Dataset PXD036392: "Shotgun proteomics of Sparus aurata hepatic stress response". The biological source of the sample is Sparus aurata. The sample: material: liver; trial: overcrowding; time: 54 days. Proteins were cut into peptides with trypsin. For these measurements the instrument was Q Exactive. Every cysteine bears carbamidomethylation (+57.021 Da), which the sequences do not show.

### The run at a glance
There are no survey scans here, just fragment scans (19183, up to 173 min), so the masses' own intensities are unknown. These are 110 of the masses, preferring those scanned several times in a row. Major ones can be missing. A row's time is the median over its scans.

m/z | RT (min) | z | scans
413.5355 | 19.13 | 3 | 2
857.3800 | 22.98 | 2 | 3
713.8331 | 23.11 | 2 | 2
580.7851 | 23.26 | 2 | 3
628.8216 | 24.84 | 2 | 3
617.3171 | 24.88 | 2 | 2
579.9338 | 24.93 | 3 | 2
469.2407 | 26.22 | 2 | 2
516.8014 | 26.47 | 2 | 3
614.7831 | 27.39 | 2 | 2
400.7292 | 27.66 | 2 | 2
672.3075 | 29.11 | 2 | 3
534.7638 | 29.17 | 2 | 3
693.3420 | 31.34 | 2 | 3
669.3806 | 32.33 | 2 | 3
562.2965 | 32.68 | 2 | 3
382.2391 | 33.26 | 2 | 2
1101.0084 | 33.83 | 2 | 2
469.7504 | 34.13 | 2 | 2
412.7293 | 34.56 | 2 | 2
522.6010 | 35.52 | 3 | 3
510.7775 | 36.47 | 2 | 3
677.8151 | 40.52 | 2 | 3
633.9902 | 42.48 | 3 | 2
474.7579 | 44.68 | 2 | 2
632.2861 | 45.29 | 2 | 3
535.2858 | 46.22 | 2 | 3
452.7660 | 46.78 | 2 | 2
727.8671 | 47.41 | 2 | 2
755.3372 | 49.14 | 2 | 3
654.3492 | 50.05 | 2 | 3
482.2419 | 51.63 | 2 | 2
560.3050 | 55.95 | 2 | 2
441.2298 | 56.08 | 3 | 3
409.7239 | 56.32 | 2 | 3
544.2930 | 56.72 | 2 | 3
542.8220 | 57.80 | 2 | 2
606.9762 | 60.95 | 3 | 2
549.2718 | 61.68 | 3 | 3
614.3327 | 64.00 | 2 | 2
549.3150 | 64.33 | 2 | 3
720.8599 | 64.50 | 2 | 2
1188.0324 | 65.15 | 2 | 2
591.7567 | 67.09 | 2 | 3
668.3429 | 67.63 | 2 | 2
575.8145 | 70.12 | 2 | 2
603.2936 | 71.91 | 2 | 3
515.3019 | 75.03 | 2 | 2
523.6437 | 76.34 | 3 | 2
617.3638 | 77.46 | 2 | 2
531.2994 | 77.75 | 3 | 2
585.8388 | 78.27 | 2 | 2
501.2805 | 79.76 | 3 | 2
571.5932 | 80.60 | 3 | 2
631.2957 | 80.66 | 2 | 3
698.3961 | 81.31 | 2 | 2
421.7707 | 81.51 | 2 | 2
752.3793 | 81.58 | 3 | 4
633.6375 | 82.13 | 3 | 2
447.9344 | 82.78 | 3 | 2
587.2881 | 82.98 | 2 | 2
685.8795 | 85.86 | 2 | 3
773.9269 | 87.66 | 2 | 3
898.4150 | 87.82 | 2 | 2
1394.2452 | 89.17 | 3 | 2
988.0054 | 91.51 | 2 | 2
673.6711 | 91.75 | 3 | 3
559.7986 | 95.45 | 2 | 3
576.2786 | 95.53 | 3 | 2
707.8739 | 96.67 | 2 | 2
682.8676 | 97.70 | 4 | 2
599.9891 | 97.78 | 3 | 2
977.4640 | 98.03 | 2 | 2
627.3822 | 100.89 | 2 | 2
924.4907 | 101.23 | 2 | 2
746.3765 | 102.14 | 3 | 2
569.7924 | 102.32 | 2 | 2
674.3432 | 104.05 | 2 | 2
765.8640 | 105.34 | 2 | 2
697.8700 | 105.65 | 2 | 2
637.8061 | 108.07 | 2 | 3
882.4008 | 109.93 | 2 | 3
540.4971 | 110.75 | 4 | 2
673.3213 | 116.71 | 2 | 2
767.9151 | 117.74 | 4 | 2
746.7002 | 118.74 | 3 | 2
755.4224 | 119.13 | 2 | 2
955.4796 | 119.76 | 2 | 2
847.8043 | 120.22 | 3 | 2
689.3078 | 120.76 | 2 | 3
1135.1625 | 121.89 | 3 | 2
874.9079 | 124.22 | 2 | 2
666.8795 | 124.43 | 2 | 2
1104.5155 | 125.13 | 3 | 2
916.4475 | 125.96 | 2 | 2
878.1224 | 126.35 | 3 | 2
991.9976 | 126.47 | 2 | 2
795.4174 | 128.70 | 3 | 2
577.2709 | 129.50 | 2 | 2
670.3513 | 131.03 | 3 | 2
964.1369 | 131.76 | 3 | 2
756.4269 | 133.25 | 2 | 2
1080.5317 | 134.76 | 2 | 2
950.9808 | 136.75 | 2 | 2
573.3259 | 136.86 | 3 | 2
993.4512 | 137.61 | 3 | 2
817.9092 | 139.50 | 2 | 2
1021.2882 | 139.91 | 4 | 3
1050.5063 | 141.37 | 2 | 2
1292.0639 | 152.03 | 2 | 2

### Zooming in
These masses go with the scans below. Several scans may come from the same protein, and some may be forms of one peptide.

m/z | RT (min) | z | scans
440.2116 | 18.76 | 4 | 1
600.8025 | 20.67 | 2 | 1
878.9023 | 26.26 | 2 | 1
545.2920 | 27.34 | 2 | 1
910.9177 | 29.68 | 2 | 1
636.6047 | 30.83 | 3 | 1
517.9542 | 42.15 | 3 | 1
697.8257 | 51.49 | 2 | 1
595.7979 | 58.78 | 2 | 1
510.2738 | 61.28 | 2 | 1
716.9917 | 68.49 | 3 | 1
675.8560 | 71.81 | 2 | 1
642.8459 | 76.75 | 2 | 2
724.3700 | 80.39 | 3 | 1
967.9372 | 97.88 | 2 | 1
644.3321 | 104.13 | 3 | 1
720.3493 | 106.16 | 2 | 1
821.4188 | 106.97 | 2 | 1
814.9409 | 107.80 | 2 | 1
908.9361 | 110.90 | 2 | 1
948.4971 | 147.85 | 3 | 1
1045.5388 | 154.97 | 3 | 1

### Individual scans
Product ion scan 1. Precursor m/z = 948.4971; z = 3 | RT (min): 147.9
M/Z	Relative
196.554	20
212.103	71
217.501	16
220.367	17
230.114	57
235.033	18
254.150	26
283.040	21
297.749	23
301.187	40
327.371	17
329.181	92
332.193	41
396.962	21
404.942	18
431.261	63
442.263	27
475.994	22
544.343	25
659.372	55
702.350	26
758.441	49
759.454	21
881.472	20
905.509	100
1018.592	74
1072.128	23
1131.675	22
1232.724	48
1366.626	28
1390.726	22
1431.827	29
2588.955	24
Top candidate: ASAVIGEGPVWEESAQTLLFVDIVGQK
How sure: 99%
From: Regucalcin (RGN, A0A671YSJ5)
Annotated peaks: b3-18 = 212.103; b3 = 230.114; int GPV = 254.150; a4 = 301.187; b4 = 329.181; y3 = 332.193; y4 = 431.261; b5 = 442.263; y5 = 544.343; y6 = 659.372; y7 = 758.441; b10 = 881.472; y8 = 905.509; y9 = 1018.592; y10 = 1131.675; y11 = 1232.724; y13 = 1431.827

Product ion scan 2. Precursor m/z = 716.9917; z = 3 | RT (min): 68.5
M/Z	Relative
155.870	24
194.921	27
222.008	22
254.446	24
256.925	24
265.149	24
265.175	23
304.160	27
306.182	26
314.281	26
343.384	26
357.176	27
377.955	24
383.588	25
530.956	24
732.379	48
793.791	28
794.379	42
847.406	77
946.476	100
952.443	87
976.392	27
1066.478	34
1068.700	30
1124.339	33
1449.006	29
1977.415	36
Top candidate: VNEHTLDQEMSAYNNVER
How sure: 60%
From: Vitellogenin domain-containing protein (pum2, A0A671W5P2), if the peptide is right
Annotated peaks: y2 = 304.160; int LDQ = 357.176; y6 = 794.379; y7-18 = 847.406; y8 = 952.443; b9 = 1066.478

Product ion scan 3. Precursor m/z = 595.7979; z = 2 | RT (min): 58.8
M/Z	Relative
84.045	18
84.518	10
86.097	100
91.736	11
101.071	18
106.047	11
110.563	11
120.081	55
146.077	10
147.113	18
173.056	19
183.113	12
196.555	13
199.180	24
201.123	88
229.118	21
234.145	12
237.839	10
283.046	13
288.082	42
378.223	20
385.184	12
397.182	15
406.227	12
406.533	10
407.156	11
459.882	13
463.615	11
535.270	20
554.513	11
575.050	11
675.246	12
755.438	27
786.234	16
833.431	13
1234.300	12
Top candidate: DLEGQIETASK
How sure: 99%
From: Myosin, heavy chain 11a, smooth muscle (MYH11, A0A671WGG3)
Annotated peaks: immonium E-18 = 84.045; immonium L/I = 86.097; immonium Q = 101.071; y1 = 147.113; a2 = 201.123; b2 = 229.118; y2 = 234.145; y4 = 406.227; y5 = 535.270; y8 = 833.431

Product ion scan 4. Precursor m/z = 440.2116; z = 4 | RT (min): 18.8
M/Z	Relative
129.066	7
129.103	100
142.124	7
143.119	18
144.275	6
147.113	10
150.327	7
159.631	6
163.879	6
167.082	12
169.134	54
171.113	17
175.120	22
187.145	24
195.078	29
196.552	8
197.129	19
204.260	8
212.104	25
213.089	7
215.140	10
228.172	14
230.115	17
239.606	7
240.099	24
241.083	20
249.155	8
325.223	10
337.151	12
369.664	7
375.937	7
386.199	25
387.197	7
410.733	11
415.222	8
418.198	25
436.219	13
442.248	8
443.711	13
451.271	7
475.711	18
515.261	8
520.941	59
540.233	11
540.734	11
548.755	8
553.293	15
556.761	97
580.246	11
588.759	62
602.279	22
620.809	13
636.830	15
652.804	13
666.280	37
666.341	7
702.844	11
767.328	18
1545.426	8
Top candidate: QEPVKPEDGRDM[Oxidation]ANR
How sure: 90%
From: Ras homolog gene family, member Ab (LOC115583035, A0A671YL65)
Annotated peaks: y1 = 175.120; a2 = 230.115; b2-18 = 240.099; b2-17 = 241.083; int PVK = 325.223; b3-18 = 337.151; y13(4+) = 375.937; y7-64(2+) = 386.199; y7(2+) = 418.198; b4-18 = 436.219; y8-64(2+) = 443.711; y8(2+) = 475.711; y9(2+) = 540.233; y9(2+)+i = 540.734; y10-64(2+) = 556.761; y10-17(2+) = 580.246; y10(2+) = 588.759; y11-64(2+) = 620.809; y11(2+) = 652.804

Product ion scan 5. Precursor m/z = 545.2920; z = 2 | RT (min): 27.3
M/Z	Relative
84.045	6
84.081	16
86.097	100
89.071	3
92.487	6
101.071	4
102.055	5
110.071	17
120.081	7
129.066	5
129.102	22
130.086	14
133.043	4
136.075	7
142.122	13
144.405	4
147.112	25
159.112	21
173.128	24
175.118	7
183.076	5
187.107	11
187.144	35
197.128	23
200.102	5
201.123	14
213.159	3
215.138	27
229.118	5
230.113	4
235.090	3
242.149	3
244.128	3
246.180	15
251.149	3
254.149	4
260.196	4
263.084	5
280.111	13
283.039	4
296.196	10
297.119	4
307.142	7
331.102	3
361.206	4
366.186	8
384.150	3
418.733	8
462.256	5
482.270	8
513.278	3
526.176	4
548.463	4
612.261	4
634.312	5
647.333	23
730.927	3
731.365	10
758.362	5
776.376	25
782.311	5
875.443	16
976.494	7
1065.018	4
Top candidate: ITVEGQTDVK
How sure: 99%
From: Vitellogenin domain-containing protein (pum2, A0A671W5P2)
Annotated peaks: immonium E-18 = 84.045; immonium K-17 = 84.081; immonium L/I = 86.097; immonium Q = 101.071; immonium E = 102.055; y1-18 = 129.102; y1-17 = 130.086; y1 = 147.112; int TV-28 = 173.128; a2 = 187.144; b2-18 = 197.128; int TV = 201.123; b2 = 215.138; int VE = 229.118; int QT = 230.113; y2 = 246.180; b3-18 = 296.196; y3 = 361.206; y4 = 462.256; y6 = 647.333; y7-18 = 758.362; y7 = 776.376; y8 = 875.443; y9 = 976.494

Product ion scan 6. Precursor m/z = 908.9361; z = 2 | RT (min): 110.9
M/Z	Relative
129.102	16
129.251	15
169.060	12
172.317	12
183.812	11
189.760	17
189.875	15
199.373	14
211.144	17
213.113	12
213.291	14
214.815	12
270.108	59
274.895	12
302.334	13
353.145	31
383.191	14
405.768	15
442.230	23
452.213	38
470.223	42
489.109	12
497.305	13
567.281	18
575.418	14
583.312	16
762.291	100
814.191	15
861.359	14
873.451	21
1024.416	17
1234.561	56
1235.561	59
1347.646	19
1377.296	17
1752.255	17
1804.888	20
Top candidate: not identified

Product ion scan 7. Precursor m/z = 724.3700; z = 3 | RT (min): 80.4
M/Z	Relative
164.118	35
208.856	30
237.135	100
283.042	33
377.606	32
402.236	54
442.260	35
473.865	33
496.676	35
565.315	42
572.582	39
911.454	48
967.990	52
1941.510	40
Top candidate: VHIEFTEGEDRITLEGPTK
How sure: 60%
From: Vigilin (HDLBP, A0A671VJ82), if the peptide is right
Annotated peaks: b2 = 237.135; y4 = 402.236; y10(2+) = 565.315; y16(2+) = 911.454; y17(2+) = 967.990

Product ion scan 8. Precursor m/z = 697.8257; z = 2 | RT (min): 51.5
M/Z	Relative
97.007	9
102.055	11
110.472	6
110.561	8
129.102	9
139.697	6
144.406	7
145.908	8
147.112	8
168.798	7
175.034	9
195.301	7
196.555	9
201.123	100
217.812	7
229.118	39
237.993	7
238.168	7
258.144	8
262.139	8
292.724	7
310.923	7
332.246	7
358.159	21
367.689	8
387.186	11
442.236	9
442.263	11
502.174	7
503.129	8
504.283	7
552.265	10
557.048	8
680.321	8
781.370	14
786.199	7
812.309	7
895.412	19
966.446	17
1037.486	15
Top candidate: DLEAANTQFEEK
How sure: 99%
From: Myosin, heavy chain 11a, smooth muscle (MYH11, A0A671WGG3)
Annotated peaks: immonium E = 102.055; y1-18 = 129.102; y1 = 147.112; a2 = 201.123; b2 = 229.118; y2-18 = 258.144; b3 = 358.159; y3-18 = 387.186; y4 = 552.265; y5 = 680.321; y6 = 781.370; y7 = 895.412; y8 = 966.446; y9 = 1037.486

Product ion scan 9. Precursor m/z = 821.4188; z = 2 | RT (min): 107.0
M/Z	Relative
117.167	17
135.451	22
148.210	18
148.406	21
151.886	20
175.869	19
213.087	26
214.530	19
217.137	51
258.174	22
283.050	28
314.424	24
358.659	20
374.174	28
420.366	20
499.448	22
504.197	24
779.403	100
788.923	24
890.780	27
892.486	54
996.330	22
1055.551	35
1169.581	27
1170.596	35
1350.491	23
Top candidate: LMEVNYLGSVYPTR
How sure: 90%
From: 3-dehydrosphinganine reductase (KDSR, A0A671YY09)
Annotated peaks: a2 = 217.137; b3 = 374.174; y7 = 779.403; y8 = 892.486; y9 = 1055.551; y10 = 1169.581

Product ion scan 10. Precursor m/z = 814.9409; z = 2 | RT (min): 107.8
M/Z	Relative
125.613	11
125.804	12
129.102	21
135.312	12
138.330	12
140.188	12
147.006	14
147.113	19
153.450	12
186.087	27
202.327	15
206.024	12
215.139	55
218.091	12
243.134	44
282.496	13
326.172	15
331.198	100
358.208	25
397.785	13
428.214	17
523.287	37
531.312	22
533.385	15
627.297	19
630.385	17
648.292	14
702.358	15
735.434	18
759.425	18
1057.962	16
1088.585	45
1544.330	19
Top candidate: ELANISEIEVSIPSK
How sure: 99%
From: Vigilin (HDLBP, A0A671VJ82)
Annotated peaks: y1-18 = 129.102; y1 = 147.113; int AN = 186.087; a2 = 215.139; b2 = 243.134; y3 = 331.198; b4 = 428.214; b5-18 = 523.287; y5 = 531.312; y6 = 630.385; y7 = 759.425; y10 = 1088.585

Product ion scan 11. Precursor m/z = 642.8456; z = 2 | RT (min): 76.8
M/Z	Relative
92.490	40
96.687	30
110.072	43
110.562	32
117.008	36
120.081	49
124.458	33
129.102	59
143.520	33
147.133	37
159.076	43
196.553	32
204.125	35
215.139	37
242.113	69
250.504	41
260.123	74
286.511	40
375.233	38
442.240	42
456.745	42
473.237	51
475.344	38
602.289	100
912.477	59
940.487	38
Top candidate: TGTLPTLQYYK
How sure: 90%
From: Eukaryotic translation initiation factor 4 gamma 1 (EIF4G1, A0A671XZG8)
Annotated peaks: y1-18 = 129.102; b2 = 159.076; b3-18 = 242.113; b3 = 260.123; y7(2+) = 456.745; y3 = 473.237; y7 = 912.477

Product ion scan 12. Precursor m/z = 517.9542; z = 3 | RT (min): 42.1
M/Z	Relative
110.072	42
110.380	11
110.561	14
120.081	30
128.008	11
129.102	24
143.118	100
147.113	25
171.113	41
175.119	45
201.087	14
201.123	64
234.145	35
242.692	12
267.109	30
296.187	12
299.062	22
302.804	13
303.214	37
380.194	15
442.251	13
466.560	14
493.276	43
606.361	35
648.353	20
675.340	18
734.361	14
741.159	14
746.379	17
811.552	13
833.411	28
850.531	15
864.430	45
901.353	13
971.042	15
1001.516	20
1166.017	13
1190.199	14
Top candidate: HEILLISAEQDKR
How sure: 99%
From: Vigilin (HDLBP, A0A671VJ82)
Annotated peaks: immonium H = 110.072; y1 = 175.119; b2 = 267.109; y2 = 303.214; b3 = 380.194; b4 = 493.276; b5 = 606.361; y5 = 675.340; y6 = 746.379; y7 = 833.411

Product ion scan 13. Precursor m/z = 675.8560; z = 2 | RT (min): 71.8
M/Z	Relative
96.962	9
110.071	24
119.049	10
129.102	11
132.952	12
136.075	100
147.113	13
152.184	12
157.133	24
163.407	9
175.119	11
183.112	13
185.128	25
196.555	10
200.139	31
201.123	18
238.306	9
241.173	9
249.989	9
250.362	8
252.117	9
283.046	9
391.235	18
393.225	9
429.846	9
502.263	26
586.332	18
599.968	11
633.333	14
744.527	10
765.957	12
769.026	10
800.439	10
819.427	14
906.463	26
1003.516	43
Top candidate: ALYPSSVNQPFK
How sure: 99%
From: Unconventional myosin-Ib (MYO1B, A0A671UZT9)
Annotated peaks: y1-18 = 129.102; immonium Y = 136.075; y1 = 147.113; a2 = 157.133; b2 = 185.128; y3 = 391.235; y9(2+) = 502.263; y5 = 633.333; y7 = 819.427; y8 = 906.463; y9 = 1003.516

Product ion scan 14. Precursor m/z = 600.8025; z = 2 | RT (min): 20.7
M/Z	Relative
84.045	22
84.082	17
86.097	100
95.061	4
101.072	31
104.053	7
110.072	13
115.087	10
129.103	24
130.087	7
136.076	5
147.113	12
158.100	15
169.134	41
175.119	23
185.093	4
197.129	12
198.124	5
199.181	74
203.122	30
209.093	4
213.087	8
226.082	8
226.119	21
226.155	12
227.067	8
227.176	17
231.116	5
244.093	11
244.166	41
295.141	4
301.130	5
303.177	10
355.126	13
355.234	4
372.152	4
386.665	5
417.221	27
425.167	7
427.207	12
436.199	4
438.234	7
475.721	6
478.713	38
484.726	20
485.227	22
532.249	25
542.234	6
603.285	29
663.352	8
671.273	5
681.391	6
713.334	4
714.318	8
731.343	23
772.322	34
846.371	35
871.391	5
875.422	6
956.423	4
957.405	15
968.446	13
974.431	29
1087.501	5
Top candidate: LIQDQADNQR
How sure: 99%
From: Eukaryotic translation initiation factor 4 gamma 1 (EIF4G1, A0A671XZG8)
Annotated peaks: immonium Q-17 = 84.045; immonium L/I = 86.097; immonium Q = 101.072; y1 = 175.119; a2 = 199.181; b2 = 227.176; int QD = 244.093; y2 = 303.177; b3 = 355.234; int QDQ = 372.152; y3 = 417.221; y8-18(2+) = 478.713; y4 = 532.249; y5 = 603.285; y6-18 = 713.334; y6-17 = 714.318; y6 = 731.343; y7 = 846.371; y8-18 = 956.423; y8-17 = 957.405; y8 = 974.431

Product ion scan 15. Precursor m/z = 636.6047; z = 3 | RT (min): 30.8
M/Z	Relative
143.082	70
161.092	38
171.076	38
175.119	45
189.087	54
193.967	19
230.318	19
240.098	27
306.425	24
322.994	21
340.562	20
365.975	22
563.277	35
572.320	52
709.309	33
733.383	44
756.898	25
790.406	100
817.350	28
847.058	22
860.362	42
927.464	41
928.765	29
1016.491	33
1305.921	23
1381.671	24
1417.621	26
Top candidate: STSSEDMDQHGGLSVSDR
How sure: 90%
From: LIM domain and actin-binding protein 1-like (LOC115584052, A0A671YEX2)
Annotated peaks: a2 = 161.092; b2-18 = 171.076; y1 = 175.119; b2 = 189.087; y5 = 563.277; y7 = 733.383; y8 = 790.406; y16(2+) = 860.362; y9 = 927.464

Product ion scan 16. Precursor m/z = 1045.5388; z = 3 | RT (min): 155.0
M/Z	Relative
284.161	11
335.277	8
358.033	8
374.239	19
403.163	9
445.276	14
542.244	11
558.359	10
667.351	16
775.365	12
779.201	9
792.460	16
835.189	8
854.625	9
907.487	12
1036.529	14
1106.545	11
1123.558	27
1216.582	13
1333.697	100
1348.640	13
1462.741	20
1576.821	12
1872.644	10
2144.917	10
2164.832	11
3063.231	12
Top candidate: TSLLDNMIGVGDMVLLEPLSEDSFIANLK
How sure: 90%
From: Unconventional myosin-Ib (MYO1B, A0A671UZT9)
Annotated peaks: b3-18 = 284.161; y3 = 374.239; int VGDM = 403.163; y4 = 445.276; int PLSED = 542.244; y5 = 558.359; y12(2+) = 667.351; b7 = 775.365; y7 = 792.460; y8 = 907.487; y9 = 1036.529; y10 = 1123.558; b12 = 1216.582; y12 = 1333.697; y13 = 1462.741

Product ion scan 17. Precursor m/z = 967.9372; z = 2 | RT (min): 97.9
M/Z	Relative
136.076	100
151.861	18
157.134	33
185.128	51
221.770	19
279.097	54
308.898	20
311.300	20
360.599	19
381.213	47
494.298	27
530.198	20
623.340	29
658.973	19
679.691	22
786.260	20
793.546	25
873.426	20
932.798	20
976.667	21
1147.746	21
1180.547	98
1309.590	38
Top candidate: ALYDYEGQEQDELSFK
How sure: 90%
From: Protein kinase C and casein kinase substrate in neurons 2 (PACSIN2, A0A671VY08)
Annotated peaks: immonium Y = 136.076; a2 = 157.134; b2 = 185.128; int YD = 279.097; y3 = 381.213; y4 = 494.298; y5 = 623.340; y10 = 1180.547; y11 = 1309.590

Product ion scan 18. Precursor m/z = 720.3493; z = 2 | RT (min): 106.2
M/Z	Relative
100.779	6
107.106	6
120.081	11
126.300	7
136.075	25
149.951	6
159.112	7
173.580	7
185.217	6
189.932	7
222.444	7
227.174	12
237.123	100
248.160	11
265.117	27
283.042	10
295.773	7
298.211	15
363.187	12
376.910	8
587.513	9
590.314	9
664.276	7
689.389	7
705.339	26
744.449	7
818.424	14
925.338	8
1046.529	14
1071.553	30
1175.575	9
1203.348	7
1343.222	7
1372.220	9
Top candidate: TYEDLLDNLDTK
How sure: 99%
From: Sulfurtransferase (LOC115586021, A0A671WCE7)
Annotated peaks: immonium Y = 136.075; int LL = 227.174; a2 = 237.123; y2 = 248.160; b2 = 265.117; y3 = 363.187; y5 = 590.314; y6 = 705.339; y7 = 818.424; y9 = 1046.529; y10 = 1175.575

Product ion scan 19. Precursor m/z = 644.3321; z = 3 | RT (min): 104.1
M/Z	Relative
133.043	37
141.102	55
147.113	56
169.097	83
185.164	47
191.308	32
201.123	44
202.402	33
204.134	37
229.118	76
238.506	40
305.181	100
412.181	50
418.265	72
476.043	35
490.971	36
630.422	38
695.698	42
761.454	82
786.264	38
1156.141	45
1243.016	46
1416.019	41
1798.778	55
Top candidate: IDLPAENSNSEMIVITGK
How sure: 90%
From: Vigilin (HDLBP, A0A671VJ82)
Annotated peaks: int PA-28 = 141.102; y1 = 147.113; int PA = 169.097; a2 = 201.123; y2 = 204.134; b2 = 229.118; y3 = 305.181; int PAEN = 412.181; y4 = 418.265; y6 = 630.422; y7 = 761.454

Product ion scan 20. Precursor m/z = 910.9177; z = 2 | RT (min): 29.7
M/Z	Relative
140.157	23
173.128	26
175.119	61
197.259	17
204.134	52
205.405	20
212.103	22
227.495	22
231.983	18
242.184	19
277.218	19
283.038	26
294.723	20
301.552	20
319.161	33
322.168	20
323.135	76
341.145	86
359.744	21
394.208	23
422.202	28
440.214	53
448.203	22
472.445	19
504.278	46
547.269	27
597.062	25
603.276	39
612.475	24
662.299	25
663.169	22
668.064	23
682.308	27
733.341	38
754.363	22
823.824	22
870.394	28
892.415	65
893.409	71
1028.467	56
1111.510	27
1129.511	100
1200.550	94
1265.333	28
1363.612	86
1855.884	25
Top candidate: EGATVYATGTHADVEDGK
How sure: 99%
From: Pyrroline-5-carboxylate reductase (pycr1b, A0A671TLE3)
Annotated peaks: y2 = 204.134; y3 = 319.161; b4-18 = 341.145; b5-18 = 440.214; y4 = 448.203; y5 = 547.269; b6-18 = 603.276; y6 = 662.299; y13(2+) = 682.308; y7 = 733.341; y8 = 870.394; y10 = 1028.467; y11-18 = 1111.510; y11 = 1129.511; y12 = 1200.550; y13 = 1363.612

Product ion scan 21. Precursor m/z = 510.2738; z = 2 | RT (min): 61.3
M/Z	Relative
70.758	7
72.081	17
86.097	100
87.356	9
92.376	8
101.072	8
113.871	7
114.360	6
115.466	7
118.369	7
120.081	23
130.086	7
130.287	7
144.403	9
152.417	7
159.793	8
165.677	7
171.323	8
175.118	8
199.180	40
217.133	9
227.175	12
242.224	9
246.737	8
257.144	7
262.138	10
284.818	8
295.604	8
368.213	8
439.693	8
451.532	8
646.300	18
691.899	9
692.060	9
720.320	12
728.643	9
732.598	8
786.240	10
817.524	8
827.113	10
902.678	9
Top candidate: IIFPTADDK
How sure: 90%
From: Vigilin (HDLBP, A0A671VJ82)
Annotated peaks: immonium L/I = 86.097; immonium F = 120.081; y1-17 = 130.086; a2 = 199.180; b2 = 227.175; y2 = 262.138; y6 = 646.300

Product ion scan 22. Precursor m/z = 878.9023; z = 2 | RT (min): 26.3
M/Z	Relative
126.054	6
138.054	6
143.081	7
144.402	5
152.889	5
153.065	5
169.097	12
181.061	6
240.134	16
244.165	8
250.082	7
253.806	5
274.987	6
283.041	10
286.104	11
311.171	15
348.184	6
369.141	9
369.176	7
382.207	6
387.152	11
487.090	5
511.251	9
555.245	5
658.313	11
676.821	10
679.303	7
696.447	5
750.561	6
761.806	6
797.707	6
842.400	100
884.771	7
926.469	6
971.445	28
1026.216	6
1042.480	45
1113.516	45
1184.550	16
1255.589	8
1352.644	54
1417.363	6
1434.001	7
Top candidate: ESSTPAAAAEPSPQEER
How sure: 99%
From: NHERF family PDZ scaffold protein 4b (nherf4b, A0A671U7C5)
Annotated peaks: int AA = 143.081; int PA = 169.097; int PAA = 240.134; b3-18 = 286.104; int PAAA = 311.171; int AAEP = 369.176; int PAAAA = 382.207; b4-18 = 387.152; int PAAAAE = 511.251; b6-18 = 555.245; y5 = 658.313; y13(2+) = 676.821; y7 = 842.400; y8 = 971.445; y9 = 1042.480; y10 = 1113.516; y11 = 1184.550; y12 = 1255.589; y13 = 1352.644

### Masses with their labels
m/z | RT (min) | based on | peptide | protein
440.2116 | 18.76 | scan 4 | QEPVKPEDGRDM[Oxidation]ANR | Ras homolog gene family, member Ab (A0A671YL65)
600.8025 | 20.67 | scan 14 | LIQDQADNQR | EIF4G1
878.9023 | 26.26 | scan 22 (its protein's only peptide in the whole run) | ESSTPAAAAEPSPQEER | nherf4b (rests on one peptide)
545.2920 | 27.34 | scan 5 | ITVEGQTDVK | pum2
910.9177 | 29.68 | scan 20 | EGATVYATGTHADVEDGK | pycr1b
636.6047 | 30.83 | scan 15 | STSSEDMDQHGGLSVSDR | LIM domain and actin-binding protein 1-like (A0A671YEX2)
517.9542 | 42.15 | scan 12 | HEILLISAEQDKR | HDLBP
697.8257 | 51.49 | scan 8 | DLEAANTQFEEK | MYH11
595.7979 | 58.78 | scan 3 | DLEGQIETASK | MYH11
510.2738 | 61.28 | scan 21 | IIFPTADDK | HDLBP
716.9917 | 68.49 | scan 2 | VNEHTLDQEMSAYNNVER (uncertain) | pum2, if the peptide is right
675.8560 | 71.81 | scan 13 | ALYPSSVNQPFK | MYO1B
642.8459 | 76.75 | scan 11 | TGTLPTLQYYK | EIF4G1
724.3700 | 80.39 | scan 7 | VHIEFTEGEDRITLEGPTK (uncertain) | HDLBP, if the peptide is right
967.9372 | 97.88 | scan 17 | ALYDYEGQEQDELSFK | PACSIN2
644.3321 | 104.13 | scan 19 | IDLPAENSNSEMIVITGK | HDLBP
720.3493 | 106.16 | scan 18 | TYEDLLDNLDTK | Sulfurtransferase (A0A671WCE7)
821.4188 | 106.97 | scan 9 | LMEVNYLGSVYPTR | KDSR
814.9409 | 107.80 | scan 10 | ELANISEIEVSIPSK | HDLBP
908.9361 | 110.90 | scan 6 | no label | -
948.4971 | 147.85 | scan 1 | ASAVIGEGPVWEESAQTLLFVDIVGQK | RGN
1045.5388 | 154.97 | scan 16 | TSLLDNMIGVGDMVLLEPLSEDSFIANLK | MYO1B

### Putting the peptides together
- Scans 3 and 8: 2 peptides of Myosin, heavy chain 11a, smooth muscle (MYH11, A0A671WGG3). These scans cover residues 1407-1418 and 1635-1645 of its 1943 residues.
- Scans 10, 12, 19 and 21: 4 peptides of Vigilin (HDLBP, A0A671VJ82). These scans cover residues 214-226, 619-636, 653-667 and 765-773 of its 1274 residues. Scan 7 may belong here too.
- Scans 11 and 14: 2 peptides of Eukaryotic translation initiation factor 4 gamma 1 (EIF4G1, A0A671XZG8). These scans cover residues 1453-1463 and 1596-1605 of its 1745 residues.
- Scans 13 and 16: 2 peptides of Unconventional myosin-Ib (MYO1B, A0A671UZT9). These scans cover residues 5-33 and 979-990 of its 1166 residues.